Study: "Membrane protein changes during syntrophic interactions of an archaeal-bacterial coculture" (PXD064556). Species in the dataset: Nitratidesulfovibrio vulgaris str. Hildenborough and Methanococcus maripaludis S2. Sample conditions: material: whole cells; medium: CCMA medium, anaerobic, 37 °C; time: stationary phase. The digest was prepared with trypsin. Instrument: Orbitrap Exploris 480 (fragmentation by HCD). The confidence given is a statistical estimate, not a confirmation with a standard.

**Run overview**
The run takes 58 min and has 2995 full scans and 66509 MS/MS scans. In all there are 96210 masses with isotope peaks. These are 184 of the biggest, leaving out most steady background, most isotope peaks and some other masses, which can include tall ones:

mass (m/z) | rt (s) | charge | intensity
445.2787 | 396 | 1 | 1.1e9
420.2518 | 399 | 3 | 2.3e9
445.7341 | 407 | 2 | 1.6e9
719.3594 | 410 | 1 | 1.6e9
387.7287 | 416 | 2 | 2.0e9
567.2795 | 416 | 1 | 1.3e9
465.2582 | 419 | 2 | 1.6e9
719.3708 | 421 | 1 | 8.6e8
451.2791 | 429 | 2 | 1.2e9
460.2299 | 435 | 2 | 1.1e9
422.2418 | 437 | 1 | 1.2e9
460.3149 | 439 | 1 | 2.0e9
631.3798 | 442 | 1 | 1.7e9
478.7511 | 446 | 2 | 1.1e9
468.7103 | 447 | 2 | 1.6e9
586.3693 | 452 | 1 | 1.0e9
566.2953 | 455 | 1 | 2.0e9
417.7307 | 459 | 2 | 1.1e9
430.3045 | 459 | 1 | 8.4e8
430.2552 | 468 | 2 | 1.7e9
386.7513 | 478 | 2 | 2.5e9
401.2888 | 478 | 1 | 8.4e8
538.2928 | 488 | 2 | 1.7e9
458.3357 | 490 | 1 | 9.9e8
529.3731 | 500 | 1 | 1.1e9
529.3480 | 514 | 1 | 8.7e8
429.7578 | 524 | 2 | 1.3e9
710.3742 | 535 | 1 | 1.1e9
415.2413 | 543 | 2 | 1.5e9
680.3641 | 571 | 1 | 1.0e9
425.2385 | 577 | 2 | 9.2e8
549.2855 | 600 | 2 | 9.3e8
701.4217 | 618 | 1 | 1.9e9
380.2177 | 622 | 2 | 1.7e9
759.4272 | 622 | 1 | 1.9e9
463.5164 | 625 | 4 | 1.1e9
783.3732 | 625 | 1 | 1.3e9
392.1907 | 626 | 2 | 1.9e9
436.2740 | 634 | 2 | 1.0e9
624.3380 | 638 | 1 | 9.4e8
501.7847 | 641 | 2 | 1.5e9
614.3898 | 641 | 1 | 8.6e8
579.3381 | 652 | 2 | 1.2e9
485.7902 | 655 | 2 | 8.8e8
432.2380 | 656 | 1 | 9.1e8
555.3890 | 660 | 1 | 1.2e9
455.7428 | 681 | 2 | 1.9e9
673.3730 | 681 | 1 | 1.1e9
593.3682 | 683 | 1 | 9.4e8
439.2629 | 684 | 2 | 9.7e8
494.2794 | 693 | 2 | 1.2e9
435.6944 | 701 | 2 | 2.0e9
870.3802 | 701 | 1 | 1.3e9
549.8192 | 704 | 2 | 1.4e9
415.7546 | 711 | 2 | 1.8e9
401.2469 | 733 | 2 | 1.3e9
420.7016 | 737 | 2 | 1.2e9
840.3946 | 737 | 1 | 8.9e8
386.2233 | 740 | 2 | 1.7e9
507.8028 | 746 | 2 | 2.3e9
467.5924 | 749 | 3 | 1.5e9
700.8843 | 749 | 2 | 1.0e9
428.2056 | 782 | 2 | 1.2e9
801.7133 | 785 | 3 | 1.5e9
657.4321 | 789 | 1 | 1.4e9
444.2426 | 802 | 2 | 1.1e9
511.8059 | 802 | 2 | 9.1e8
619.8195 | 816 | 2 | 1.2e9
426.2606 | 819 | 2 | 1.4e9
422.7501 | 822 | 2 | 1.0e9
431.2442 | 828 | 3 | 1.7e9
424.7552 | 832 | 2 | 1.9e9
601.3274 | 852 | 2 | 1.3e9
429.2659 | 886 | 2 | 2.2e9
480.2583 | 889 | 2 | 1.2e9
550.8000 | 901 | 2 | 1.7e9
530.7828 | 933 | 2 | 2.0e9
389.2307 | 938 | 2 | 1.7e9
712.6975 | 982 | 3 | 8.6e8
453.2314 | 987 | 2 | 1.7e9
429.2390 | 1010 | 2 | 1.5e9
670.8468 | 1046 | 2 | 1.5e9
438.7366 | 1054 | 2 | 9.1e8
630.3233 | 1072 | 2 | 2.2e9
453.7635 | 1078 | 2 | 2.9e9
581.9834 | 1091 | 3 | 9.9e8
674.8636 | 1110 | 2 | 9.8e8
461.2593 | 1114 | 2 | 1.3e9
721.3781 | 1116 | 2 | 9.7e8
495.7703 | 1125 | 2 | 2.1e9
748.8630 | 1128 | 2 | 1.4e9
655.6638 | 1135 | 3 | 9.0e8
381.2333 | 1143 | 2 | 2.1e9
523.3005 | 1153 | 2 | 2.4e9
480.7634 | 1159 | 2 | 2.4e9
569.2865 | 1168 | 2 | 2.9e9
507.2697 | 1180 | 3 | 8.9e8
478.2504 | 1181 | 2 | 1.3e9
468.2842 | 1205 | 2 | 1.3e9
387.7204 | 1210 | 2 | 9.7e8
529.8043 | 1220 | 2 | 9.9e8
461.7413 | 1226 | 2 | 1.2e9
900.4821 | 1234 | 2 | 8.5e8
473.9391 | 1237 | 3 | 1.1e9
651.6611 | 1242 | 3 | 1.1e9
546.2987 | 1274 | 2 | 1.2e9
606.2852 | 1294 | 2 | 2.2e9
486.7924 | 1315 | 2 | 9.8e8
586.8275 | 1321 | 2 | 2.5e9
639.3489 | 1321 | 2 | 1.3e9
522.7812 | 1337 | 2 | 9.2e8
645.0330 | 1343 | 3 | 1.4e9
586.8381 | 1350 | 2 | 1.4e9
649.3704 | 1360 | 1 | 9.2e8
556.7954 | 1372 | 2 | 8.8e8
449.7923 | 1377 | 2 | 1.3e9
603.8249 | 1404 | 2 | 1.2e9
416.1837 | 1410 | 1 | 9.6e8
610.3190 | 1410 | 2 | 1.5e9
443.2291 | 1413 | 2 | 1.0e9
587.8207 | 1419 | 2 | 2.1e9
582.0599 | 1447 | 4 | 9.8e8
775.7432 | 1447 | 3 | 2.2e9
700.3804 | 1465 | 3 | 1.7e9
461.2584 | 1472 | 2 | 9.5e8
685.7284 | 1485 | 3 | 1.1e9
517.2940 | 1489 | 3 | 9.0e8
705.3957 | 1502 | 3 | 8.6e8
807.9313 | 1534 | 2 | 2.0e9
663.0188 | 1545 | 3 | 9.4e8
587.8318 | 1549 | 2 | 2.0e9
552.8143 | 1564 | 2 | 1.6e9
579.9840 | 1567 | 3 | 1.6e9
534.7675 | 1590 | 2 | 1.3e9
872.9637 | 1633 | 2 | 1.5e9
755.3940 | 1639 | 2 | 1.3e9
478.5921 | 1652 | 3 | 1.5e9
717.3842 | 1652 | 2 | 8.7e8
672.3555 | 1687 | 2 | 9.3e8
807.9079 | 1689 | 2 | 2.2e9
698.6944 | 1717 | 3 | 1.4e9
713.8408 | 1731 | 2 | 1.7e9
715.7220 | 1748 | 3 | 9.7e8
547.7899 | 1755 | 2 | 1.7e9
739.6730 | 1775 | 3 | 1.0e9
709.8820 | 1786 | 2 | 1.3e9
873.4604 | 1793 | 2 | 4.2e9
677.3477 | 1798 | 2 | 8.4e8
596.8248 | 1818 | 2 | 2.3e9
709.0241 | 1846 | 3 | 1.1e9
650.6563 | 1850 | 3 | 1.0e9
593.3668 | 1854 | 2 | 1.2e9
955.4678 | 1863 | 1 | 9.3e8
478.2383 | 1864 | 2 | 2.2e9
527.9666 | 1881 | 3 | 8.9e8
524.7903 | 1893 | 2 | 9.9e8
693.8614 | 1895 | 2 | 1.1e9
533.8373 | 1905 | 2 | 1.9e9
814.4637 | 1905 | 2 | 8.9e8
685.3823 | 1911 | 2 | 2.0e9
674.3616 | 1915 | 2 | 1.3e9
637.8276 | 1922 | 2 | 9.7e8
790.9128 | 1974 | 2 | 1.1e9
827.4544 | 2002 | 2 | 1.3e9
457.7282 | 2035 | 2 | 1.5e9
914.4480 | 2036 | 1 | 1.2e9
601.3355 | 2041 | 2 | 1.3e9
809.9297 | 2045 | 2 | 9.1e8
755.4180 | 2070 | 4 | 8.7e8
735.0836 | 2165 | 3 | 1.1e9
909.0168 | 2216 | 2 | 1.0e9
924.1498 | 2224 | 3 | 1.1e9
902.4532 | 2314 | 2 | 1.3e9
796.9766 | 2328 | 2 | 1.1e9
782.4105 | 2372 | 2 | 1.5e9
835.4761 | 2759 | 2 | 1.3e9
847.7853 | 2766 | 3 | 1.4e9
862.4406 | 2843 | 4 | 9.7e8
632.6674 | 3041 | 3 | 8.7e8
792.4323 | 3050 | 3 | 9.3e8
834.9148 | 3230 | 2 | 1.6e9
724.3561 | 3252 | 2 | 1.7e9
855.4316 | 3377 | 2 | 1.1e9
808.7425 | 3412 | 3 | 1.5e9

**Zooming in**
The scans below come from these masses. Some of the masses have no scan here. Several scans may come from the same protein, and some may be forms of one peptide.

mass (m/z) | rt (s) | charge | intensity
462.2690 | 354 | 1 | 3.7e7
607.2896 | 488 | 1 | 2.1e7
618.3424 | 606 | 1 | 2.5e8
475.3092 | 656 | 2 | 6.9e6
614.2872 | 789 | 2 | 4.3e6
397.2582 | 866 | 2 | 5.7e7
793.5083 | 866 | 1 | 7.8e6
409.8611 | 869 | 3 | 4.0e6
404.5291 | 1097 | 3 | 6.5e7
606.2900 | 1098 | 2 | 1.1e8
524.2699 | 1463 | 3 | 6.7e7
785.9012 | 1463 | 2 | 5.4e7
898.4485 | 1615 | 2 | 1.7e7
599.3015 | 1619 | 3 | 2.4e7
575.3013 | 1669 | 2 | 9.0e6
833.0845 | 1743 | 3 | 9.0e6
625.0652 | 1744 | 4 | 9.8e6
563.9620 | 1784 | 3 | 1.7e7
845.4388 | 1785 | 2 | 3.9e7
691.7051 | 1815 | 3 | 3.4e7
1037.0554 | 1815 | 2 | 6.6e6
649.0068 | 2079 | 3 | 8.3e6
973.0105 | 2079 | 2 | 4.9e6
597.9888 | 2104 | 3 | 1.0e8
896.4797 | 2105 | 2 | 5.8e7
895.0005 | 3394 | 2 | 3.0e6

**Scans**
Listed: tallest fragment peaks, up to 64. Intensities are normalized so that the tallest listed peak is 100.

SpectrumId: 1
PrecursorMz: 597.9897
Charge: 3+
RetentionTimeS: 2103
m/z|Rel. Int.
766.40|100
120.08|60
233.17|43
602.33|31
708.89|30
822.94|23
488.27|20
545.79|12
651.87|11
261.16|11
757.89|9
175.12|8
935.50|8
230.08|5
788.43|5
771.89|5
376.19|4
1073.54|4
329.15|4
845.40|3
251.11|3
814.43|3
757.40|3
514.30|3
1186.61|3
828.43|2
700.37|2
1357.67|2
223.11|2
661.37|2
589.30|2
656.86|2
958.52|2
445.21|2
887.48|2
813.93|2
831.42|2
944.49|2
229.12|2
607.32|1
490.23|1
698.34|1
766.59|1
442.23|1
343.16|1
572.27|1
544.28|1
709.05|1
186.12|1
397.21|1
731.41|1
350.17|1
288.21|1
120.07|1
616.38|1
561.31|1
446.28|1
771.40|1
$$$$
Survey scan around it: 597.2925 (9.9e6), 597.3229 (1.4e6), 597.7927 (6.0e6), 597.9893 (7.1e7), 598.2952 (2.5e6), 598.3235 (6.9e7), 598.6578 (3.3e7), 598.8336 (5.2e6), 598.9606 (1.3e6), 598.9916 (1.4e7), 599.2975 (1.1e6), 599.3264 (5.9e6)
Ion assignments:
175.12  y1
514.30  y4
661.37  y5
488.27  y8++
545.79  y9++
602.33  y10++
651.87  y11++
708.89  y12++
766.40  y13++
822.94  y14++
261.16  b2
376.19  b3
490.23  b4
589.30  b5
887.48  y7-NH3
958.52  y8-NH3
1073.54  y9-NH3
700.37  y12-NH3++
757.40  y13-H2O++
757.89  y13-NH3++
813.93  y14-H2O++
814.43  y14-NH3++
233.17  a2
561.31  a5
229.12  internal LD
230.08  internal DN
329.15  internal DNV
343.16  internal LDN
442.23  internal LDNV
120.08  Imm-F
Sequence: FLDNVIDASRFPLER (prob. 99%)
Protein: Vitamin B12-dependent ribonucleotide reductase (DVU_3379, Q725P5, Nitratidesulfovibrio vulgaris)

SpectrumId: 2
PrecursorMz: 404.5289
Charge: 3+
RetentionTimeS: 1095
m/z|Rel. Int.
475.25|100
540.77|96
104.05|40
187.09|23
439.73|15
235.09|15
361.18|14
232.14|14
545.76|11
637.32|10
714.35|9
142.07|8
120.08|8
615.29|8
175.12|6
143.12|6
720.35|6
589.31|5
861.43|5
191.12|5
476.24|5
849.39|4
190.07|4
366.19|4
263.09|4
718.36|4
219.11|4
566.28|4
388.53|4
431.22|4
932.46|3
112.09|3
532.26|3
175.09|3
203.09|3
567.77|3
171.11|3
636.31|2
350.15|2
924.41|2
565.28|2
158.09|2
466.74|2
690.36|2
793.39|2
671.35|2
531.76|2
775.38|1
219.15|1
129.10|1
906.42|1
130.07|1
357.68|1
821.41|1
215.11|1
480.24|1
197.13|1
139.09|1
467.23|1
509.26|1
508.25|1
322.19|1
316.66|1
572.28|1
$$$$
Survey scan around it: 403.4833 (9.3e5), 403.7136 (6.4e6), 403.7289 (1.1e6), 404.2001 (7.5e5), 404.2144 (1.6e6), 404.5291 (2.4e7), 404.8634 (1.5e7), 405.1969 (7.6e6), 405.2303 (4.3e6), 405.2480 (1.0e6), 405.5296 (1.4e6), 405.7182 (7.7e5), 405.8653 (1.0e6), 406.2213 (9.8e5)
Ion assignments:
175.12  y1
232.14  y2
361.18  y3
316.66  y5++
366.19  y6++
439.73  y7++
475.25  y8++
540.77  y9++
263.09  b2
158.09  y1-NH3
215.11  y2-NH3
615.29  y5-NH3
714.35  y6-NH3
357.68  y6-NH3++
861.43  y7-NH3
431.22  y7-NH3++
932.46  y8-NH3
466.74  y8-NH3++
531.76  y9-H2O++
532.26  y9-NH3++
718.36  b6-H2O
235.09  a2
175.09  internal MA-CO
191.12  internal AF-CO
203.09  internal MA
219.11  internal AF
350.15  internal MAF
104.05  Imm-M
112.09  Imm-R-NH3
120.08  Imm-F
Sequence: MMAFVRDEGR (prob. 99%)
Protein: Vitamin B12-dependent ribonucleotide reductase (DVU_3379, Q725P5, Nitratidesulfovibrio vulgaris)

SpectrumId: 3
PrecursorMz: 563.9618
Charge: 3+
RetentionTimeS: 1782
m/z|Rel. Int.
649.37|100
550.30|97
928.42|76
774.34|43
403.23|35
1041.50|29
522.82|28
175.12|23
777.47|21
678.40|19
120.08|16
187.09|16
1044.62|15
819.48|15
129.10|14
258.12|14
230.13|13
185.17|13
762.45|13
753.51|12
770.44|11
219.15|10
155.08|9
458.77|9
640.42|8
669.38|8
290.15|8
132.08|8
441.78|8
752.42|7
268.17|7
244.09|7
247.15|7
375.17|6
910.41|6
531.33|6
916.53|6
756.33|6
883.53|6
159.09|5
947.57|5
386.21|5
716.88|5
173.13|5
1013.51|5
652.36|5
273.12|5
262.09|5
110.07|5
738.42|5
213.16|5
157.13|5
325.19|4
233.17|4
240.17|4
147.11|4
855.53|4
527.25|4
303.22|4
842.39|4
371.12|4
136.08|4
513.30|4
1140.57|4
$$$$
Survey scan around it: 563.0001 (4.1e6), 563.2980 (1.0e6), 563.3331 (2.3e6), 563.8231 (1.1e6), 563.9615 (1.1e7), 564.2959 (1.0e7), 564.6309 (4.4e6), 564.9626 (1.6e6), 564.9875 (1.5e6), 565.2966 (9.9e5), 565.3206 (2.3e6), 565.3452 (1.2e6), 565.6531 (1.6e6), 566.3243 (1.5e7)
Ion assignments:
175.12  y1
290.15  y2
403.23  y3
550.30  y4
649.37  y5
325.19  y5++
762.45  y6
819.48  y7
916.53  y8
458.77  y8++
774.34  b7
928.42  b9
1041.50  b10
1140.57  b11
273.12  y2-NH3
756.33  b7-H2O
910.41  b9-H2O
1013.51  a10
155.08  internal PG
185.17  internal IV-CO
213.16  internal IV
219.15  internal VF-CO
230.13  internal AW-CO
247.15  internal VF
258.12  internal AW
268.17  internal PGI
120.08  Imm-F
159.09  Imm-W
Sequence: KAWESGDPGIVFIDR (prob. 99%)
Protein: Vitamin B12-dependent ribonucleotide reductase (DVU_3379, Q725P5, Nitratidesulfovibrio vulgaris)

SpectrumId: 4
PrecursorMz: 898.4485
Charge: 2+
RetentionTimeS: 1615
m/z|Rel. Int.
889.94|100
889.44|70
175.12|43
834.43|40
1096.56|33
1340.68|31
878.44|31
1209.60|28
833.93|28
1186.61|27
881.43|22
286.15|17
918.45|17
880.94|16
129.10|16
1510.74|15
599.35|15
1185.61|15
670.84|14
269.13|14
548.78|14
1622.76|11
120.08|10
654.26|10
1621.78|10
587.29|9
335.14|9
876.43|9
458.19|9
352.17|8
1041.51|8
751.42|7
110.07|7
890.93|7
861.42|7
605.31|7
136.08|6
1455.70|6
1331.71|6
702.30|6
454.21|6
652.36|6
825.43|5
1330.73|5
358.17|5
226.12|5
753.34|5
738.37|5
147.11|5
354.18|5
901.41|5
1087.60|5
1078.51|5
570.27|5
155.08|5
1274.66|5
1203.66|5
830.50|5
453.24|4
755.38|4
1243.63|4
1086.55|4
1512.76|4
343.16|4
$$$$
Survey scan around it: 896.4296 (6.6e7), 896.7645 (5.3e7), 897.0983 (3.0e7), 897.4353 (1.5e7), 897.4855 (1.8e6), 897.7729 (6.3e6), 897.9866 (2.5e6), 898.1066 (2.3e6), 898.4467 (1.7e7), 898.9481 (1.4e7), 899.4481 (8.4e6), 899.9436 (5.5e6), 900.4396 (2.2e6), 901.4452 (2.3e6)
Ion assignments:
175.12  y1
878.44  y8
1041.51  y9
1209.60  y11
605.31  y11++
1510.74  y14
833.93  y15++
286.15  b2
755.38  b7
918.45  b8
1086.55  b10
1621.78  b15
358.17  y3-NH3
861.42  y8-NH3
269.13  b2-NH3
570.27  b5-NH3
889.44  precursor-H2O++
889.94  precursor-NH3++
155.08  internal GP
587.29  internal PAYPAS
120.08  Imm-F
136.08  Imm-Y
834.43  y15++ isotope
Sequence: ERGPFPAYPASTFAER (prob. 90%)
Protein: Vitamin B12-dependent ribonucleotide reductase (DVU_3379, Q725P5, Nitratidesulfovibrio vulgaris)

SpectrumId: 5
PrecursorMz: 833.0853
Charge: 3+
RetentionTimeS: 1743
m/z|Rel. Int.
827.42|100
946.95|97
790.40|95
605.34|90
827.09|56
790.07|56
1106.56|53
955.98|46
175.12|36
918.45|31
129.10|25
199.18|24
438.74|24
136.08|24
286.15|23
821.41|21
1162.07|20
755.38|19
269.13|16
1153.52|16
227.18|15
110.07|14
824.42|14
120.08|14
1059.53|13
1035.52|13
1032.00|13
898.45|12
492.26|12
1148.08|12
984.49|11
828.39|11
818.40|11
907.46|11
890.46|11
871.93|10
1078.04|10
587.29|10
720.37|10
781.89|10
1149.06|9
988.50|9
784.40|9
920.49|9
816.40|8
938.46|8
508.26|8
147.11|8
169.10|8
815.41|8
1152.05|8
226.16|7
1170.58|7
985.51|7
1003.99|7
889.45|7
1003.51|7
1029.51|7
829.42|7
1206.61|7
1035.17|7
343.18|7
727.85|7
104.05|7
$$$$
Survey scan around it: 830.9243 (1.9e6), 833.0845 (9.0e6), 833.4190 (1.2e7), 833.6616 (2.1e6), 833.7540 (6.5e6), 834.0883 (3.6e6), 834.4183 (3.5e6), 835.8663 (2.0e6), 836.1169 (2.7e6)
Compared with scan 4, this peptide measures about 701.35 Da heavier. Recurring here: scan 4's b2, b7, b8 and y1. Moved by the same mass, divided by the ion's charge: scan 4's y11++ to 955.98 (y17++ here).
Ion assignments:
175.12  y1
492.26  y4
605.34  y5
720.37  y6
438.74  y7++
790.40  y14++
871.93  y15++
907.46  y16++
955.98  y17++
1029.51  y18++
1078.04  y19++
1106.56  y20++
790.07  y21+++
286.15  b2
343.18  b3
587.29  b5
755.38  b7
918.45  b8
508.26  b9++
889.45  b16++
946.95  b17++
1003.51  b18++
1032.00  b19++
1162.07  b21++
988.50  y8-NH3
1059.53  y9-NH3
1206.61  y10-NH3
781.89  y14-NH3++
898.45  y16-H2O++
269.13  b2-NH3
890.46  a8
827.09  precursor-H2O+++
827.42  precursor-NH3+++
169.10  internal PA
120.08  Imm-F
136.08  Imm-Y
Sequence: ERGPFPAYPASTFAERDLGPYR (prob. 99%)
Protein: Vitamin B12-dependent ribonucleotide reductase (DVU_3379, Q725P5, Nitratidesulfovibrio vulgaris)

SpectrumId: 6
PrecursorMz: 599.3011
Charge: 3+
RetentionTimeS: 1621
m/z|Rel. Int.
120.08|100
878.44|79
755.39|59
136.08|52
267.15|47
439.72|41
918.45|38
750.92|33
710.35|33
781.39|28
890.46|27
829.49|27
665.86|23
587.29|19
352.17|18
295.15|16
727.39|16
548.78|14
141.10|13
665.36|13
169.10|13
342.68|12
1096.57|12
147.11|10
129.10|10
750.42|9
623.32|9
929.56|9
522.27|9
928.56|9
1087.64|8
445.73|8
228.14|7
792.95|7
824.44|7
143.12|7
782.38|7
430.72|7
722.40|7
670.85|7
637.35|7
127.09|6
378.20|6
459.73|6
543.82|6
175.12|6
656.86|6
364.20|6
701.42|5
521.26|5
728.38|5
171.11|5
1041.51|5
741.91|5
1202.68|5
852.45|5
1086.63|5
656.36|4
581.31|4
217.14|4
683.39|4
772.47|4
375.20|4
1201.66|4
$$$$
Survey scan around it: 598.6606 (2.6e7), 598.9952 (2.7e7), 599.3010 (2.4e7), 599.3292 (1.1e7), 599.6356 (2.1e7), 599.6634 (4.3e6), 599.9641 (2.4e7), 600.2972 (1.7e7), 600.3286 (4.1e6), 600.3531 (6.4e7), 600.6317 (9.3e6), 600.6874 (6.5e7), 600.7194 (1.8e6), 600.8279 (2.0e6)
Same neutral mass as scan 4, at another charge and at about the same time. Recurring here: that scan's b7, b8, y1, y8 and y9.
Ion assignments:
175.12  y1
375.20  y3
522.27  y4
623.32  y5
710.35  y6
781.39  y7
878.44  y8
439.72  y8++
1041.51  y9
521.26  y9++
587.29  b5
342.68  b6++
755.39  b7
378.20  b7++
918.45  b8
459.73  b8++
430.72  y8-H2O++
727.39  a7
890.46  a8
141.10  internal PA-CO
169.10  internal PA
120.08  Imm-F
136.08  Imm-Y
Sequence: ERGPFPAYPASTFAER (prob. 99%)
Protein: Vitamin B12-dependent ribonucleotide reductase (DVU_3379, Q725P5, Nitratidesulfovibrio vulgaris)
Further peaks fit a co-eluting peptide: FFGLGADGTVGANKQAIK [z=3] - y1 147.11, b2 295.15, b3 352.17, y7 772.47, y8 829.49, y9 928.56, y11 1086.63, y12 1201.66

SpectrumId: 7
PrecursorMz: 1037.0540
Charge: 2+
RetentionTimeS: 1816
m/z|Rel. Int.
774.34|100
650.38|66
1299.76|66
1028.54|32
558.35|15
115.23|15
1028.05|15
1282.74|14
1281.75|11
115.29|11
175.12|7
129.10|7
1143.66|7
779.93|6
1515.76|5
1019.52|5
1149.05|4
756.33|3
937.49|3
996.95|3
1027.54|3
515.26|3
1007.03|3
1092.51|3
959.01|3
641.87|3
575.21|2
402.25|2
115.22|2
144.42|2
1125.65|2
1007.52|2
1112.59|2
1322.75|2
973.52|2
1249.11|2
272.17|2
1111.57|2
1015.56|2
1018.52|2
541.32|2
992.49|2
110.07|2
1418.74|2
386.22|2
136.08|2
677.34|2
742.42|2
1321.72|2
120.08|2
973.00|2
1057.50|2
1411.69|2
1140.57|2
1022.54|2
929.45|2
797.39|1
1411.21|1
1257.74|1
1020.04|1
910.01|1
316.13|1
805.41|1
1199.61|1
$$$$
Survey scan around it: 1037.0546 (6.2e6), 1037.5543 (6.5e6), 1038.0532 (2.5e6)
Against scan 3, the neutral mass is about 383.23 Da heavier. Shared peaks include scan 3's b7, b11 and y1. Moved by the same mass, divided by the ion's charge: scan 3's y8 to 1299.76 (y11 here), y8++ to 650.38 (y11++ here).
Ion assignments:
175.12  y1
402.25  y3
558.35  y4
1299.76  y11
650.38  y11++
779.93  y14++
937.49  y16++
973.00  y17++
386.22  b3
515.26  b4
774.34  b7
1140.57  b11
1515.76  b14
541.32  y4-NH3
1281.75  y11-H2O
1282.74  y11-NH3
641.87  y11-NH3++
756.33  b7-H2O
1028.05  precursor-H2O++
1028.54  precursor-NH3++
316.13  internal WE
120.08  Imm-F
Sequence: KAWESGDPGIVFIDRINR (prob. 99%)
Protein: Vitamin B12-dependent ribonucleotide reductase (DVU_3379, Q725P5, Nitratidesulfovibrio vulgaris)

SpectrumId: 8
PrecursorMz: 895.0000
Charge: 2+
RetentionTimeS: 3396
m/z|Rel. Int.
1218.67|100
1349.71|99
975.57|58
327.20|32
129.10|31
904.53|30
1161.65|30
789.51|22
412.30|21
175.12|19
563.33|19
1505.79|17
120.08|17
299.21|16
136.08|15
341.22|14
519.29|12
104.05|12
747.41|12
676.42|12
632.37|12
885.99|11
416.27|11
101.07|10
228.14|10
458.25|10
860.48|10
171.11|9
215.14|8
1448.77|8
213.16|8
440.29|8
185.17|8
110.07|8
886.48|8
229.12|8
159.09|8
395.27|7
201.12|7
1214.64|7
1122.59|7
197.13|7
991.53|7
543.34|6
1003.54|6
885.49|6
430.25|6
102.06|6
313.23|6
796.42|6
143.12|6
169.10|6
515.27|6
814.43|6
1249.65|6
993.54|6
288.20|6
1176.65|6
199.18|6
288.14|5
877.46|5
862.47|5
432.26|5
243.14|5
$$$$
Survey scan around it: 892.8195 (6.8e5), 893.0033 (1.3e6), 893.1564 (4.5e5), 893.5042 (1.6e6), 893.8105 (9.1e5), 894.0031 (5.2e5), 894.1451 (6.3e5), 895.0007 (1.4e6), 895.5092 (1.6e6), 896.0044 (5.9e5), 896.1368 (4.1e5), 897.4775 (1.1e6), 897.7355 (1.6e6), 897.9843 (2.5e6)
Ion assignments:
175.12  y1
288.20  y2
416.27  y3
563.33  y4
676.42  y5
789.51  y6
904.53  y7
975.57  y8
1161.65  y9
1218.67  y10
1349.71  y11
1448.77  y12
1505.79  y13
171.11  b2
341.22  b4
440.29  b5
814.43  b8
796.42  b8-H2O
143.12  a2
313.23  a4
412.30  a5
885.99  precursor-H2O++
886.48  precursor-NH3++
201.12  internal DL-CO
228.14  internal GLG
229.12  internal DL
288.14  internal GVM
327.20  internal GLGV
101.07  Imm-Q
104.05  Imm-M
120.08  Imm-F
159.09  Imm-W
Sequence: IGLGVMGWADLLFQLR (prob. 99%)
Protein: Vitamin B12-dependent ribonucleotide reductase (DVU_3379, Q725P5, Nitratidesulfovibrio vulgaris)

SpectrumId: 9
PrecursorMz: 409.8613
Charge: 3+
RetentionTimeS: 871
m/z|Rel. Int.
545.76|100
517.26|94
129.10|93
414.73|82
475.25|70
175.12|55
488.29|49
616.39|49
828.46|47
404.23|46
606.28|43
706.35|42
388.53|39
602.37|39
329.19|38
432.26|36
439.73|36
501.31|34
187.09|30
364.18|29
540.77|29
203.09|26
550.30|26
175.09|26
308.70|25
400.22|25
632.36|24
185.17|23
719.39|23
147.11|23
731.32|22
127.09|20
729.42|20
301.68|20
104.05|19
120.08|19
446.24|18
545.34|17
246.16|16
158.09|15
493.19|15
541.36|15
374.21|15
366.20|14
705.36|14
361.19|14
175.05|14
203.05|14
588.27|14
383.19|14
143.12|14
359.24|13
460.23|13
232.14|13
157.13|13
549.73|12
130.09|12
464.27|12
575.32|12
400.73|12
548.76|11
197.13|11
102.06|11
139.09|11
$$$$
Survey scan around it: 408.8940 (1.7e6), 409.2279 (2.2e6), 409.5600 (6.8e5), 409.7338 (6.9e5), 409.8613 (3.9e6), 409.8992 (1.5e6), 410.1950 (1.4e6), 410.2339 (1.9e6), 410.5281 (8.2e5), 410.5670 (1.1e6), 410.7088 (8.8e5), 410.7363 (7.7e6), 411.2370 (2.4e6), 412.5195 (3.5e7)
Compared with scan 2, the neutral mass is about 16.00 Da heavier. The peaks in common include scan 2's y1, y2, y3, y6++, y7++, y8++ and y9++.
Ion assignments:
175.12  y1
232.14  y2
361.19  y3
366.20  y6++
439.73  y7++
475.25  y8++
540.77  y9++
158.09  y1-NH3
388.53  precursor-CH4SO+++
102.06  Imm-E
104.05  Imm-M
120.08  Imm-F
Sequence: M[+15.9949]MAFVRDEGR (prob. 65%); else MM[+15.9949]AFVRDEGR (prob. 35%)
The fragments leave the site open.
Protein: Vitamin B12-dependent ribonucleotide reductase (DVU_3379, Q725P5, Nitratidesulfovibrio vulgaris)

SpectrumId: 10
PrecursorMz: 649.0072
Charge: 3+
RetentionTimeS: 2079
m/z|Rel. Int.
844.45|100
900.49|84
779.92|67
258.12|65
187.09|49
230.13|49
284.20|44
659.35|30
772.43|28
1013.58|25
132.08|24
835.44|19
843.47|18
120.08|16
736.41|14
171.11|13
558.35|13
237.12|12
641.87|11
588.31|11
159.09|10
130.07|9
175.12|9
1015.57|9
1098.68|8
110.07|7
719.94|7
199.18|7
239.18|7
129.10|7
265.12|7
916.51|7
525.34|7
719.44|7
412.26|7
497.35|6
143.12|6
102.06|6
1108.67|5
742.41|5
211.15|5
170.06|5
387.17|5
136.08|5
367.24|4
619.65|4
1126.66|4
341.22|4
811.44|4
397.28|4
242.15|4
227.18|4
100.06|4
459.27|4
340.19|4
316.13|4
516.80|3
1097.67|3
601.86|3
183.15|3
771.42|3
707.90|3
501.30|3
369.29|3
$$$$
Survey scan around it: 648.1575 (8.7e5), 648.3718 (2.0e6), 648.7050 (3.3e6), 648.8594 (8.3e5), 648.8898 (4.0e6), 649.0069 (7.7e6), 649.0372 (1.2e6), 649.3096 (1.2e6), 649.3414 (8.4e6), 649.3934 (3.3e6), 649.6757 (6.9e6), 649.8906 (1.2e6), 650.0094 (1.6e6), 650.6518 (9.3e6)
Compared with scan 7, this peptide measures about 128.09 Da lighter. The peaks in common include scan 7's y1, y4 and y14++. Moved by the same mass: that scan's b3 to 258.12 (b2 here), b4 to 387.17 (b3 here).
Ion assignments:
175.12  y1
558.35  y4
516.80  y8++
601.86  y10++
707.90  y12++
736.41  y13++
779.92  y14++
844.45  y15++
258.12  b2
387.17  b3
916.51  y7-NH3
1015.57  y8-NH3
641.87  y11-NH3++
771.42  y14-NH3++
835.44  y15-H2O++
230.13  a2
143.12  internal GI-CO
171.11  internal GI
316.13  internal WE
367.24  internal PGIV
102.06  Imm-E
120.08  Imm-F
159.09  Imm-W
Sequence: AWESGDPGIVFIDRINR (prob. 99%)
Protein: Vitamin B12-dependent ribonucleotide reductase (DVU_3379, Q725P5, Nitratidesulfovibrio vulgaris)

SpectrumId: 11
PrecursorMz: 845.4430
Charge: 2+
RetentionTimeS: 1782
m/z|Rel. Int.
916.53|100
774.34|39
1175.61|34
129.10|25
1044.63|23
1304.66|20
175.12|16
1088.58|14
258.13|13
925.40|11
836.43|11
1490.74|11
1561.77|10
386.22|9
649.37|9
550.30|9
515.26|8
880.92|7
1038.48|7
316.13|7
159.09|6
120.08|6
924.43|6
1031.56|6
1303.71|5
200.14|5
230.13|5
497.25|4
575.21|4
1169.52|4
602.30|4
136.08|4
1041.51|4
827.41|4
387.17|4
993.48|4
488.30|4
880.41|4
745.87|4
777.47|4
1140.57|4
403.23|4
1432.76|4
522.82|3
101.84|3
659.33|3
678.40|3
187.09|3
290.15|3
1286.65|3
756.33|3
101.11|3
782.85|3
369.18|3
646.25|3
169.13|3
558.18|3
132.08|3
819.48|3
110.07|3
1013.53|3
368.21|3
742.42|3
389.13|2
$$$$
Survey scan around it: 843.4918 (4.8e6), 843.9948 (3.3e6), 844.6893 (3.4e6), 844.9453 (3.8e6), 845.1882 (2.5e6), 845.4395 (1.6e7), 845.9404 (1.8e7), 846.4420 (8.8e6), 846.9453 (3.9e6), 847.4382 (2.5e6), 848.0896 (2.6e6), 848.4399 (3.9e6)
The same neutral mass as scan 3, at another charge and at about the same time. Shared peaks include scan 3's b11, y1, y2, y3, y4, y5, y7 and y8.
Ion assignments:
175.12  y1
290.15  y2
403.23  y3
550.30  y4
649.37  y5
819.48  y7
916.53  y8
1031.56  y9
1088.58  y10
1175.61  y11
1304.66  y12
1490.74  y13
745.87  y13++
1561.77  y14
200.14  b2
386.22  b3
515.26  b4
602.30  b5
774.34  b7
1041.51  b10
1140.57  b11
1286.65  y12-H2O
368.21  b3-H2O
497.25  b4-H2O
756.33  b7-H2O
101.11  a1
836.43  precursor-H2O++
230.13  internal AW-CO
258.13  internal AW
316.13  internal WE
387.17  internal AWE
389.13  internal ESGD
120.08  Imm-F
159.09  Imm-W
Sequence: KAWESGDPGIVFIDR (prob. 99%)
Protein: Vitamin B12-dependent ribonucleotide reductase (DVU_3379, Q725P5, Nitratidesulfovibrio vulgaris)

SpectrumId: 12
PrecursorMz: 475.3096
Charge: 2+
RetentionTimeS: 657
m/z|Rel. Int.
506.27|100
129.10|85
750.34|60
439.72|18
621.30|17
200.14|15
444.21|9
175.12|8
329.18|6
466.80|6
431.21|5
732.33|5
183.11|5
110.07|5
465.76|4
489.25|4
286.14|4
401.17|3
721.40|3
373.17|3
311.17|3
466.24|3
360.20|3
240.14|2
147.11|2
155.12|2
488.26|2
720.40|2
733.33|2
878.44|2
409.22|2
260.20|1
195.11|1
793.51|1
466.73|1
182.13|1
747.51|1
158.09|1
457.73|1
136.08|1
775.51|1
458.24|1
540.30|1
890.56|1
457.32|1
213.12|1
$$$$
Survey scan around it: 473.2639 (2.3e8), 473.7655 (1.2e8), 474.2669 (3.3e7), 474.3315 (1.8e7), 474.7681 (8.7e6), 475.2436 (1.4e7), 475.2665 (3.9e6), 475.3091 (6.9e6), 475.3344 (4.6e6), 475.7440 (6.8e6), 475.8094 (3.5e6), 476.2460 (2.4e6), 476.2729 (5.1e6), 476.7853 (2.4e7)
Ion assignments:
175.12  y1
793.51  y7
775.51  b7
158.09  y1-NH3
466.80  precursor-NH3++
110.07  Imm-H
Sequence: RVIHLGVR (prob. 85%)
Protein: Vitamin B12-dependent ribonucleotide reductase (DVU_3379, Q725P5, Nitratidesulfovibrio vulgaris)

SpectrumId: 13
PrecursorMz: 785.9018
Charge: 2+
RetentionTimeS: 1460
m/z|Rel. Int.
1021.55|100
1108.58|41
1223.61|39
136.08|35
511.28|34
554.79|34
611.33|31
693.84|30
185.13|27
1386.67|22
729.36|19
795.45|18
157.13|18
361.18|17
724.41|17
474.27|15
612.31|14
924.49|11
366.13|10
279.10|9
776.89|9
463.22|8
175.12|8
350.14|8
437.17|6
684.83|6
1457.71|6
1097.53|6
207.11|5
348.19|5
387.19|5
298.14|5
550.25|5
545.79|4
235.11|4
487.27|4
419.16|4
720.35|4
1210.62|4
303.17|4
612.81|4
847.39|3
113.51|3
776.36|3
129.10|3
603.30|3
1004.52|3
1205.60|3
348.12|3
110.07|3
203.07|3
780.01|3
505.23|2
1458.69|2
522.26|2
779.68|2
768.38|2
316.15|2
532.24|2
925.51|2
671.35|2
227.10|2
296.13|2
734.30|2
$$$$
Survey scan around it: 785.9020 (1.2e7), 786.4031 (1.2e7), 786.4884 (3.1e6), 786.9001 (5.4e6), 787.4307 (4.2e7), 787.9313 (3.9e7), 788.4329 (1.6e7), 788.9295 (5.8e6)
Ion assignments:
175.12  y1
361.18  y3
474.27  y4
611.33  y5
724.41  y6
795.45  y7
924.49  y8
1021.55  y9
511.28  y9++
1108.58  y10
554.79  y10++
1223.61  y11
612.31  y11++
1386.67  y12
693.84  y12++
1457.71  y13
729.36  y13++
185.13  b2
348.19  b3
463.22  b4
550.25  b5
847.39  b8
1097.53  b10
1210.62  b11
1004.52  y9-NH3
545.79  y10-H2O++
1205.60  y11-H2O
603.30  y11-H2O++
684.83  y12-H2O++
720.35  y13-H2O++
532.24  b5-H2O
157.13  a2
522.26  a5
776.89  precursor-H2O++
203.07  internal DS
207.11  internal AY-CO
227.10  internal PE
235.11  internal AY
279.10  internal YD
298.14  internal PEA
348.12  internal YDS-H2O
350.14  internal AYD
366.13  internal YDS
437.17  internal AYDS
110.07  Imm-H
136.08  Imm-Y
Sequence: IAYDSPEALHLGER (prob. 99%)
Protein: Vitamin B12-dependent ribonucleotide reductase (DVU_3379, Q725P5, Nitratidesulfovibrio vulgaris)

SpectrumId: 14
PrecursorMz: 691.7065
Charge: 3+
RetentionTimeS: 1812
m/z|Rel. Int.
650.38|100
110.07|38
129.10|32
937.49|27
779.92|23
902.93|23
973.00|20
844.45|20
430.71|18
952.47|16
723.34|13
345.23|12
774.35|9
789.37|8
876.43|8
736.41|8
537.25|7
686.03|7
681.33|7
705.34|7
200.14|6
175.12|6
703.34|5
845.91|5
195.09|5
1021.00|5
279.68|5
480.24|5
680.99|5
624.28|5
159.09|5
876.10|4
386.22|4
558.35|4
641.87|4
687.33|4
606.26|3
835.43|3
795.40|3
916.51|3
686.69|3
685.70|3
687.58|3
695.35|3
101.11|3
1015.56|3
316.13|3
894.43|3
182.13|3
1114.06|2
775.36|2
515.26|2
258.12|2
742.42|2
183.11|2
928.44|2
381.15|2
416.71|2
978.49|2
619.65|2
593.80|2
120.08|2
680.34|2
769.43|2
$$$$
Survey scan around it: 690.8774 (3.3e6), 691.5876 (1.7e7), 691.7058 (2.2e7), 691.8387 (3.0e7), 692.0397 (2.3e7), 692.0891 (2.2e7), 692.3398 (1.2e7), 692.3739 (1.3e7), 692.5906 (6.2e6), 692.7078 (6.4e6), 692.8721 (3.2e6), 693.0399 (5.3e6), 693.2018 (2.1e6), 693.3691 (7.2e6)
Same neutral mass as scan 7, in a different charge state and at about the same time. Recurring here: that scan's b4, b7, y1, y4, y11++, y14++, y16++ and y17++.
Ion assignments:
175.12  y1
558.35  y4
279.68  y4++
650.38  y11++
736.41  y13++
779.92  y14++
844.45  y15++
937.49  y16++
973.00  y17++
200.14  b2
386.22  b3
515.26  b4
774.35  b7
769.43  y6-NH3
916.51  y7-NH3
1015.56  y8-NH3
641.87  y11-NH3++
835.43  y15-H2O++
182.13  b2-H2O
183.11  b2-NH3
101.11  a1
685.70  precursor-H2O+++
686.03  precursor-NH3+++
258.12  internal AW
316.13  internal WE
120.08  Imm-F
159.09  Imm-W
Sequence: KAWESGDPGIVFIDRINR (prob. 90%)
Protein: Vitamin B12-dependent ribonucleotide reductase (DVU_3379, Q725P5, Nitratidesulfovibrio vulgaris)

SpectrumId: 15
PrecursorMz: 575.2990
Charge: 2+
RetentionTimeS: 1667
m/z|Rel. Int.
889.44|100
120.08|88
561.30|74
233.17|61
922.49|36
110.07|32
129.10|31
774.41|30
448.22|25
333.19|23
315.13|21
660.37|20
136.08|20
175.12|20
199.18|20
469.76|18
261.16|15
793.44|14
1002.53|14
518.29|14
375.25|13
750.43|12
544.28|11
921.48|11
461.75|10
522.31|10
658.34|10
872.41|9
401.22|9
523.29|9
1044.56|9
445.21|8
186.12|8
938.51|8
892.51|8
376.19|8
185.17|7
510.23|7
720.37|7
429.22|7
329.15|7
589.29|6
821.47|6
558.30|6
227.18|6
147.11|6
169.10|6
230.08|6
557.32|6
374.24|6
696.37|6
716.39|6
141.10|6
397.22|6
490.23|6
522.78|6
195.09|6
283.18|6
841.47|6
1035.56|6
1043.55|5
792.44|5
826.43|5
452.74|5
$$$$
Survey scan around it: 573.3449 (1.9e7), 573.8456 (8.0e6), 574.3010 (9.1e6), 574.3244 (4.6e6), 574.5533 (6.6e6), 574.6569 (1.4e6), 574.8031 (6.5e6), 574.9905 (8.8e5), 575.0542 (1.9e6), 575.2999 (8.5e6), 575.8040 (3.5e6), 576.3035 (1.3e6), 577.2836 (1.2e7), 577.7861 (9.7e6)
Compared with scan 1, this peptide measures about 642.36 Da lighter. Recurring here: that scan's b2, b3, b4 and y1.
Ion assignments:
175.12  y1
333.19  y3
448.22  y4
561.30  y5
660.37  y6
774.41  y7
889.44  y8
1002.53  y9
261.16  b2
376.19  b3
490.23  b4
544.28  y5-NH3
872.41  y8-NH3
233.17  a2
230.08  internal DN
329.15  internal DNV
120.08  Imm-F
Sequence: FLDNVIDASR (prob. 99%)
Protein: Vitamin B12-dependent ribonucleotide reductase (DVU_3379, Q725P5, Nitratidesulfovibrio vulgaris)
Further peaks fit a co-eluting peptide: FPGKPMADIHGVPMVGHVTFR [z=4] - y4 522.31, b6 658.34, y6 716.39, y9 1043.55

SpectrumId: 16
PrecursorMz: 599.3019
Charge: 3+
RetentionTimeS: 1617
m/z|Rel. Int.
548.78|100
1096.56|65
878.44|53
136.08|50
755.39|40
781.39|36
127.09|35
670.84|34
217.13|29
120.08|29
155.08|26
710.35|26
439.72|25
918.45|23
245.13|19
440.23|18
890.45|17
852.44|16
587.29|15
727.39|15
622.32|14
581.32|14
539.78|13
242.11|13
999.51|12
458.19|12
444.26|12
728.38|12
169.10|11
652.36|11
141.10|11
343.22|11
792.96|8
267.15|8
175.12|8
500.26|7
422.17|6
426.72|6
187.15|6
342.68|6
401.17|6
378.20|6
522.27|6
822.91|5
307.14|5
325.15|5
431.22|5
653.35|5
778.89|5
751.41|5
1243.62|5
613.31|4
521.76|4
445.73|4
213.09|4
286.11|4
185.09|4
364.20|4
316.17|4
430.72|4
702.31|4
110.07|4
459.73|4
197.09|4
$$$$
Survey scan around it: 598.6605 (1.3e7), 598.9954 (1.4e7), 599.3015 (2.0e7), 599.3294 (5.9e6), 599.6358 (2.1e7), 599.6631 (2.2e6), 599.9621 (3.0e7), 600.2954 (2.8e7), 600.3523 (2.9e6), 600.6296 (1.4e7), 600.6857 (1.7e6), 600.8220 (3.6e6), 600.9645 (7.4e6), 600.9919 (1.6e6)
Same neutral mass as scan 4, in a different charge state and at about the same time. Recurring here: that scan's b7, b8, y1 and y8.
Ion assignments:
175.12  y1
522.27  y4
710.35  y6
781.39  y7
878.44  y8
439.72  y8++
587.29  b5
342.68  b6++
755.39  b7
378.20  b7++
918.45  b8
459.73  b8++
430.72  y8-H2O++
727.39  a7
890.45  a8
316.17  internal FPA
120.08  Imm-F
136.08  Imm-Y
Sequence: ERGPFPAYPASTFAER (prob. 99%)
Protein: Vitamin B12-dependent ribonucleotide reductase (DVU_3379, Q725P5, Nitratidesulfovibrio vulgaris)

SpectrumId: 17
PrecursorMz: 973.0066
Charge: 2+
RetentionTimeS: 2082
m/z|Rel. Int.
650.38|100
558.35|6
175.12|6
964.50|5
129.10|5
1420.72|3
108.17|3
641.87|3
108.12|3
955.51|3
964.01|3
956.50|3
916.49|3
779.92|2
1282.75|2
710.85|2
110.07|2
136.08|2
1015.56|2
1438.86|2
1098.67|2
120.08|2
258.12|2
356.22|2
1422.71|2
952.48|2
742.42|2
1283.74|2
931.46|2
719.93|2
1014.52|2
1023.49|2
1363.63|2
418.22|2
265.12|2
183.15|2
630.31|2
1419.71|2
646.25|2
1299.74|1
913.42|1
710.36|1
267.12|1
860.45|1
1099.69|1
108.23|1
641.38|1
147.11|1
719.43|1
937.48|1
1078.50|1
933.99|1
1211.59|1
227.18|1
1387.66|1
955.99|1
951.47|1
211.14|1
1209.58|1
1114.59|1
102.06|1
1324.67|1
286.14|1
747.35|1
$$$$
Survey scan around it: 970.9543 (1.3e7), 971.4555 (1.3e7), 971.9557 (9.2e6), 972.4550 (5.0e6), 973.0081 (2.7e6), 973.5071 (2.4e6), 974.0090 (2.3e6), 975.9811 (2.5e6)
Same neutral mass as scan 10, at another charge and at about the same time. The peaks in common include scan 10's b2, y1, y4 and y14++.
Ion assignments:
175.12  y1
558.35  y4
1299.74  y11
650.38  y11++
779.92  y14++
937.48  y16++
258.12  b2
646.25  b6
913.42  b9
1387.66  b13
916.49  y7-NH3
1015.56  y8-NH3
1282.75  y11-NH3
641.38  y11-H2O++
641.87  y11-NH3++
964.01  precursor-H2O++
964.50  precursor-NH3++
102.06  Imm-E
120.08  Imm-F
Sequence: AWESGDPGIVFIDRINR (prob. 90%)
Protein: Vitamin B12-dependent ribonucleotide reductase (DVU_3379, Q725P5, Nitratidesulfovibrio vulgaris)

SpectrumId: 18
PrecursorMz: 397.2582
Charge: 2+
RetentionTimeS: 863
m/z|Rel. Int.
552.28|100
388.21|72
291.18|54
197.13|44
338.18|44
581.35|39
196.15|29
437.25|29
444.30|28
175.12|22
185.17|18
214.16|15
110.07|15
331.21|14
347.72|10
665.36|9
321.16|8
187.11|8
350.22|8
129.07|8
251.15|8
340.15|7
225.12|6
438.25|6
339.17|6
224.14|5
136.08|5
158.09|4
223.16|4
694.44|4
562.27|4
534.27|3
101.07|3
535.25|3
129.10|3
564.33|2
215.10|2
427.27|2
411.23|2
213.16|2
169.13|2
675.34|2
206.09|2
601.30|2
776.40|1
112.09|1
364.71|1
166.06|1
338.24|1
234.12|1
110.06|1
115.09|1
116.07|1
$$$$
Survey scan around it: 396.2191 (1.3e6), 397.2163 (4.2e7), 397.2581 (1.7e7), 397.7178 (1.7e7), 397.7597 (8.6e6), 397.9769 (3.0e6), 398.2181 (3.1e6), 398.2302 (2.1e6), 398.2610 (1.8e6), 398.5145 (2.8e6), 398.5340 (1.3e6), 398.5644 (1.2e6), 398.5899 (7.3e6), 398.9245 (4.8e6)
Ion assignments:
175.12  y1
331.21  y3
444.30  y4
581.35  y5
291.18  y5++
694.44  y6
347.72  y6++
213.16  b2
350.22  b3
158.09  y1-NH3
427.27  y4-NH3
564.33  y5-NH3
185.17  a2
110.07  Imm-H
112.09  Imm-R-NH3
Sequence: VIHLGVR (prob. 99%)
Protein: Vitamin B12-dependent ribonucleotide reductase (DVU_3379, Q725P5, Nitratidesulfovibrio vulgaris)

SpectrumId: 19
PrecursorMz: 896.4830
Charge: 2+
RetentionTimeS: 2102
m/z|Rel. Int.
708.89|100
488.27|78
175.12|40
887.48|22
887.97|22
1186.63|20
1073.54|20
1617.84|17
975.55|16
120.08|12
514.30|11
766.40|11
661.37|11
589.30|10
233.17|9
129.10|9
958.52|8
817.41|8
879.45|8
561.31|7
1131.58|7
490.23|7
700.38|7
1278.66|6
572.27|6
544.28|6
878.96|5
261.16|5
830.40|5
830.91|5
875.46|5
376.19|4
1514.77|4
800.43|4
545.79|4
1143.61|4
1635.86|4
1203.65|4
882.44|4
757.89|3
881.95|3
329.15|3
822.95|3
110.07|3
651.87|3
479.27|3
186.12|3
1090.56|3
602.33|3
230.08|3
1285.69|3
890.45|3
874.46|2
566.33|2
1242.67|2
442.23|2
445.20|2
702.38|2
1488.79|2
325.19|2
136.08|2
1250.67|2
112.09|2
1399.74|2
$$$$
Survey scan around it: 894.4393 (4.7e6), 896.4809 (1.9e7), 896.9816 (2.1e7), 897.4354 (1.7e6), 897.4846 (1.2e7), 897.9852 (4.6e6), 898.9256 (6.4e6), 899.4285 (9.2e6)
Same neutral mass as scan 1, in a different charge state and at about the same time. The peaks in common include scan 1's y5, y8++, y9++, y10++, y11++, y12++, y13++ and y14++.
Ion assignments:
175.12  y1
514.30  y4
661.37  y5
975.55  y8
488.27  y8++
1090.56  y9
545.79  y9++
1203.65  y10
602.33  y10++
651.87  y11++
708.89  y12++
766.40  y13++
822.95  y14++
261.16  b2
376.19  b3
490.23  b4
589.30  b5
702.38  b6
817.41  b7
1131.58  b10
1278.66  b11
1488.79  b13
1617.84  b14
958.52  y8-NH3
479.27  y8-H2O++
1073.54  y9-NH3
1186.63  y10-NH3
1285.69  y11-NH3
1399.74  y12-NH3
700.38  y12-NH3++
1514.77  y13-NH3
757.89  y13-NH3++
572.27  b5-NH3
233.17  a2
561.31  a5
887.48  precursor-H2O++
887.97  precursor-NH3++
230.08  internal DN
329.15  internal DNV
112.09  Imm-R-NH3
120.08  Imm-F
Sequence: FLDNVIDASRFPLER (prob. 99%)
Protein: Vitamin B12-dependent ribonucleotide reductase (DVU_3379, Q725P5, Nitratidesulfovibrio vulgaris)

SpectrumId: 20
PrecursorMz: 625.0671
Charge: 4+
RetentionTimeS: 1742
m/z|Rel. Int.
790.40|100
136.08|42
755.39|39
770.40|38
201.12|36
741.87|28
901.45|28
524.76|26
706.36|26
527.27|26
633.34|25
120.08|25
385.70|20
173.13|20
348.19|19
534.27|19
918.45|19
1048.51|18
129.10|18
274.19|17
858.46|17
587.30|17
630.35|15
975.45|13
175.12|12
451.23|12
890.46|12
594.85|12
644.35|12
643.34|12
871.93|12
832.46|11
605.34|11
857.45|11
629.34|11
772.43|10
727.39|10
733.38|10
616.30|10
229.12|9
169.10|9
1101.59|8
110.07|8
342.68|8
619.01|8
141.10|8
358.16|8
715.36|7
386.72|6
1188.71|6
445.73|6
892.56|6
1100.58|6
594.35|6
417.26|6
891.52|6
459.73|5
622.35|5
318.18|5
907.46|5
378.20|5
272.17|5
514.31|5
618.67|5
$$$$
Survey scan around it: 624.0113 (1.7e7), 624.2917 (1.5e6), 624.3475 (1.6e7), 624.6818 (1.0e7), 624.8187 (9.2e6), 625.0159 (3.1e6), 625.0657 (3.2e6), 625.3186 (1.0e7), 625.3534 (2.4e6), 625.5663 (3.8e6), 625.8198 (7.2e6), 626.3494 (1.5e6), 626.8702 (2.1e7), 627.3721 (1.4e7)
The same neutral mass as scan 5, in a different charge state and at about the same time. Shared peaks include that scan's b5, b7, b8, y1, y5, y14++, y15++ and y16++.
Ion assignments:
175.12  y1
605.34  y5
706.36  y12++
741.87  y13++
790.40  y14++
527.27  y14+++
871.93  y15++
907.46  y16++
587.30  b5
342.68  b6++
755.39  b7
378.20  b7++
918.45  b8
459.73  b8++
858.46  y7-H2O
727.39  a7
890.46  a8
141.10  internal PA-CO
169.10  internal PA
229.12  internal DL
120.08  Imm-F
136.08  Imm-Y
Sequence: ERGPFPAYPASTFAERDLGPYR (prob. 90%)
Protein: Vitamin B12-dependent ribonucleotide reductase (DVU_3379, Q725P5, Nitratidesulfovibrio vulgaris)
Further peaks fit a co-eluting peptide: SLFMHVMEVR [z=2] - b2 201.12, y2 274.19, b3 348.19, y4 534.27, b5 616.30, y5 633.34, b6 715.36, y6 770.40, y7 901.45, b8 975.45, y8 1048.51

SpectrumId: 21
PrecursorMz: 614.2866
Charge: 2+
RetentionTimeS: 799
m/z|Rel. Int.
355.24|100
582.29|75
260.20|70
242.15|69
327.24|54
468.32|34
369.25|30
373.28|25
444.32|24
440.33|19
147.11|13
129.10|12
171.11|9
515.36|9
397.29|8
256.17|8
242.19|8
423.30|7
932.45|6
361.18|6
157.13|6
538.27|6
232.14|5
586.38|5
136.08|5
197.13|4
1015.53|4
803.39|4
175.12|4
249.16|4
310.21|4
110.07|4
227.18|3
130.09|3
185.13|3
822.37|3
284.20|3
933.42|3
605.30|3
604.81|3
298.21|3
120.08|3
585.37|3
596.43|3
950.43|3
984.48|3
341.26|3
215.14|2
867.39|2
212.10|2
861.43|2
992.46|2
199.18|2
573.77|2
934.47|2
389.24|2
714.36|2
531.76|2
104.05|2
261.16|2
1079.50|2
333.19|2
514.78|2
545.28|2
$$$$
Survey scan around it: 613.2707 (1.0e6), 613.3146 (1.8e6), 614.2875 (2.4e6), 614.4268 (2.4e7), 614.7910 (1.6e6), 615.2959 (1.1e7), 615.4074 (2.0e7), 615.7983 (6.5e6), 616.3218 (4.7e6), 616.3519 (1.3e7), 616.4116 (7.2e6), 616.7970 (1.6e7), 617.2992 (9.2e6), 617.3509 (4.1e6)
Ion assignments:
175.12  y1
232.14  y2
361.18  y3
867.39  b7
714.36  y6-NH3
861.43  y7-NH3
932.45  y8-NH3
1079.50  y9-NH3
803.39  b7-CH4SO
582.29  precursor-CH4SO++
104.05  Imm-M
120.08  Imm-F
Sequence: MM[+15.9949]AFVRDEGR (prob. 45%); else M[+15.9949]MAFVRDEGR (prob. 40%)
The fragments leave the site open.
Protein: Vitamin B12-dependent ribonucleotide reductase (DVU_3379, Q725P5, Nitratidesulfovibrio vulgaris)

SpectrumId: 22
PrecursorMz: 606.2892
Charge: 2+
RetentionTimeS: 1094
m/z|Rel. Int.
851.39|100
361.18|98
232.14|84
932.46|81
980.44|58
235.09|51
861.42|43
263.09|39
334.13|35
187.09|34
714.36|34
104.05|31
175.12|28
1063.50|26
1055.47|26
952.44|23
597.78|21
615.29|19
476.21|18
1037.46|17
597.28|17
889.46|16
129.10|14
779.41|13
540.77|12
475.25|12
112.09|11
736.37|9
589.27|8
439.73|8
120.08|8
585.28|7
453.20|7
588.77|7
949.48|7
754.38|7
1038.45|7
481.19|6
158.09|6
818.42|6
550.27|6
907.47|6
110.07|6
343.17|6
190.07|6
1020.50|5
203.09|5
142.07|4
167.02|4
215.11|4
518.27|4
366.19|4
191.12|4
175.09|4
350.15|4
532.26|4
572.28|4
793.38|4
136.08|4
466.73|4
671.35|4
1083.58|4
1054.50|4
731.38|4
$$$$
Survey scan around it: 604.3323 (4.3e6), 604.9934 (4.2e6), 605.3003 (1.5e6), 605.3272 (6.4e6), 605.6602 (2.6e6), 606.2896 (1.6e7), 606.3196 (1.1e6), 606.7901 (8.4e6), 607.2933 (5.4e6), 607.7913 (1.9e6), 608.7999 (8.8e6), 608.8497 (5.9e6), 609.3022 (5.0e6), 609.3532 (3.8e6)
Same neutral mass as scan 2, at another charge and at about the same time. Recurring here: scan 2's b2, y1, y2, y3, y6++, y7++, y8++ and y9++.
Ion assignments:
175.12  y1
232.14  y2
361.18  y3
476.21  y4
731.38  y6
366.19  y6++
439.73  y7++
949.48  y8
475.25  y8++
540.77  y9++
263.09  b2
334.13  b3
481.19  b4
736.37  b6
851.39  b7
980.44  b8
1037.46  b9
158.09  y1-NH3
215.11  y2-NH3
343.17  y3-H2O
615.29  y5-NH3
714.36  y6-NH3
861.42  y7-NH3
932.46  y8-NH3
466.73  y8-NH3++
1063.50  y9-NH3
532.26  y9-NH3++
235.09  a2
453.20  a4
952.44  a8
597.28  precursor-H2O++
597.78  precursor-NH3++
175.09  internal MA-CO
203.09  internal MA
350.15  internal MAF
104.05  Imm-M
112.09  Imm-R-NH3
120.08  Imm-F
Sequence: MMAFVRDEGR (prob. 99%)
Protein: Vitamin B12-dependent ribonucleotide reductase (DVU_3379, Q725P5, Nitratidesulfovibrio vulgaris)

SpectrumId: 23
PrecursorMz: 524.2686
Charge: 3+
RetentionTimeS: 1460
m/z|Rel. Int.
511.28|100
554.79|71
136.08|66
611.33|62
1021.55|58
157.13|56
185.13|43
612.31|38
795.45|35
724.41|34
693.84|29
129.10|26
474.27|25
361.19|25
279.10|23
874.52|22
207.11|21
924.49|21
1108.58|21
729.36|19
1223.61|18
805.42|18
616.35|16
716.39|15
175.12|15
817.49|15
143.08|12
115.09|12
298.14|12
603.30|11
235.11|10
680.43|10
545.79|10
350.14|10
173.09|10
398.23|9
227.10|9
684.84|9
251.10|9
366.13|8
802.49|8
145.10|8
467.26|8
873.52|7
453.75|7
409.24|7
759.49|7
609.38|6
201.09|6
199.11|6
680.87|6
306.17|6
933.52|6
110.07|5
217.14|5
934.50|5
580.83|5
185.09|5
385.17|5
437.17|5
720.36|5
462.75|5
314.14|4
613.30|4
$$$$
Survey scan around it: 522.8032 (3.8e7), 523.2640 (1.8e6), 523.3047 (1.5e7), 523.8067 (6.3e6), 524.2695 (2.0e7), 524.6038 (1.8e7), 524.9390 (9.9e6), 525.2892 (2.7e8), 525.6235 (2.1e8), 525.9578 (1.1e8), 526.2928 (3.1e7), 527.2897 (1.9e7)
The same neutral mass as scan 13, in a different charge state and at about the same time. Recurring here: scan 13's y9, y9++, y10, y10++, y11, y11++, y12++ and y13++.
Ion assignments:
175.12  y1
361.19  y3
474.27  y4
611.33  y5
306.17  y5++
724.41  y6
795.45  y7
398.23  y7++
924.49  y8
462.75  y8++
1021.55  y9
511.28  y9++
1108.58  y10
554.79  y10++
1223.61  y11
612.31  y11++
693.84  y12++
729.36  y13++
185.13  b2
453.75  y8-H2O++
545.79  y10-H2O++
603.30  y11-H2O++
684.84  y12-H2O++
720.36  y13-H2O++
157.13  a2
173.09  internal EA-CO
185.09  internal SP
199.11  internal PE-CO
201.09  internal EA
207.11  internal AY-CO
227.10  internal PE
235.11  internal AY
251.10  internal YD-CO
279.10  internal YD
298.14  internal PEA
314.14  internal SPE
350.14  internal AYD
366.13  internal YDS
385.17  internal SPEA
437.17  internal AYDS
110.07  Imm-H
136.08  Imm-Y
Sequence: IAYDSPEALHLGER (prob. 99%)
Protein: Vitamin B12-dependent ribonucleotide reductase (DVU_3379, Q725P5, Nitratidesulfovibrio vulgaris)

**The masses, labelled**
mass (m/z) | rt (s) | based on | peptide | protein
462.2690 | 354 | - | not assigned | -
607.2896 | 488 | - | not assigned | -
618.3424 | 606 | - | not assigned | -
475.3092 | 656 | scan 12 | RVIHLGVR | Vitamin B12-dependent ribonucleotide reductase (Q725P5)
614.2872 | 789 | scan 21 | MM[+15.9949]AFVRDEGR (site uncertain) | Vitamin B12-dependent ribonucleotide reductase (Q725P5)
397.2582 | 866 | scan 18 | VIHLGVR | Vitamin B12-dependent ribonucleotide reductase (Q725P5)
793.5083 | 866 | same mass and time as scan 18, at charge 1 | VIHLGVR | Vitamin B12-dependent ribonucleotide reductase (Q725P5)
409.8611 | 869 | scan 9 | M[+15.9949]MAFVRDEGR (site uncertain) | Vitamin B12-dependent ribonucleotide reductase (Q725P5)
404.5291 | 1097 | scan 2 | MMAFVRDEGR | Vitamin B12-dependent ribonucleotide reductase (Q725P5)
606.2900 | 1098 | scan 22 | MMAFVRDEGR | Vitamin B12-dependent ribonucleotide reductase (Q725P5)
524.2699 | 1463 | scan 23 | IAYDSPEALHLGER | Vitamin B12-dependent ribonucleotide reductase (Q725P5)
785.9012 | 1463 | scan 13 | IAYDSPEALHLGER | Vitamin B12-dependent ribonucleotide reductase (Q725P5)
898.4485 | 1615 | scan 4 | ERGPFPAYPASTFAER | Vitamin B12-dependent ribonucleotide reductase (Q725P5)
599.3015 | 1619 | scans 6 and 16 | ERGPFPAYPASTFAER | Vitamin B12-dependent ribonucleotide reductase (Q725P5)
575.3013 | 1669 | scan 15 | FLDNVIDASR | Vitamin B12-dependent ribonucleotide reductase (Q725P5)
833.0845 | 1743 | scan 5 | ERGPFPAYPASTFAERDLGPYR | Vitamin B12-dependent ribonucleotide reductase (Q725P5)
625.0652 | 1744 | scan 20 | ERGPFPAYPASTFAERDLGPYR | Vitamin B12-dependent ribonucleotide reductase (Q725P5)
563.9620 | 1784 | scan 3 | KAWESGDPGIVFIDR | Vitamin B12-dependent ribonucleotide reductase (Q725P5)
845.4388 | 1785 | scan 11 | KAWESGDPGIVFIDR | Vitamin B12-dependent ribonucleotide reductase (Q725P5)
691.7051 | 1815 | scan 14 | KAWESGDPGIVFIDRINR | Vitamin B12-dependent ribonucleotide reductase (Q725P5)
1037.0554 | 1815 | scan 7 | KAWESGDPGIVFIDRINR | Vitamin B12-dependent ribonucleotide reductase (Q725P5)
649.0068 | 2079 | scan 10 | AWESGDPGIVFIDRINR | Vitamin B12-dependent ribonucleotide reductase (Q725P5)
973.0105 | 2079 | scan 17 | AWESGDPGIVFIDRINR | Vitamin B12-dependent ribonucleotide reductase (Q725P5)
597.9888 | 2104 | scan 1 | FLDNVIDASRFPLER | Vitamin B12-dependent ribonucleotide reductase (Q725P5)
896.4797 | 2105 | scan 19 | FLDNVIDASRFPLER | Vitamin B12-dependent ribonucleotide reductase (Q725P5)
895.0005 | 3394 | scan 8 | IGLGVMGWADLLFQLR | Vitamin B12-dependent ribonucleotide reductase (Q725P5)

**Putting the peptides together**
- Scans 1, 2, 3, 4, 5, 6, 7, 8, 9, 10, 11, 12, 13, 14, 15, 16, 17, 18, 19, 20, 21, 22 and 23: 12 peptides of Vitamin B12-dependent ribonucleotide reductase (DVU_3379, Q725P5, Nitratidesulfovibrio vulgaris). These scans cover residues 276-293, 353-375, 386-425 and 434-455 of its 777 residues.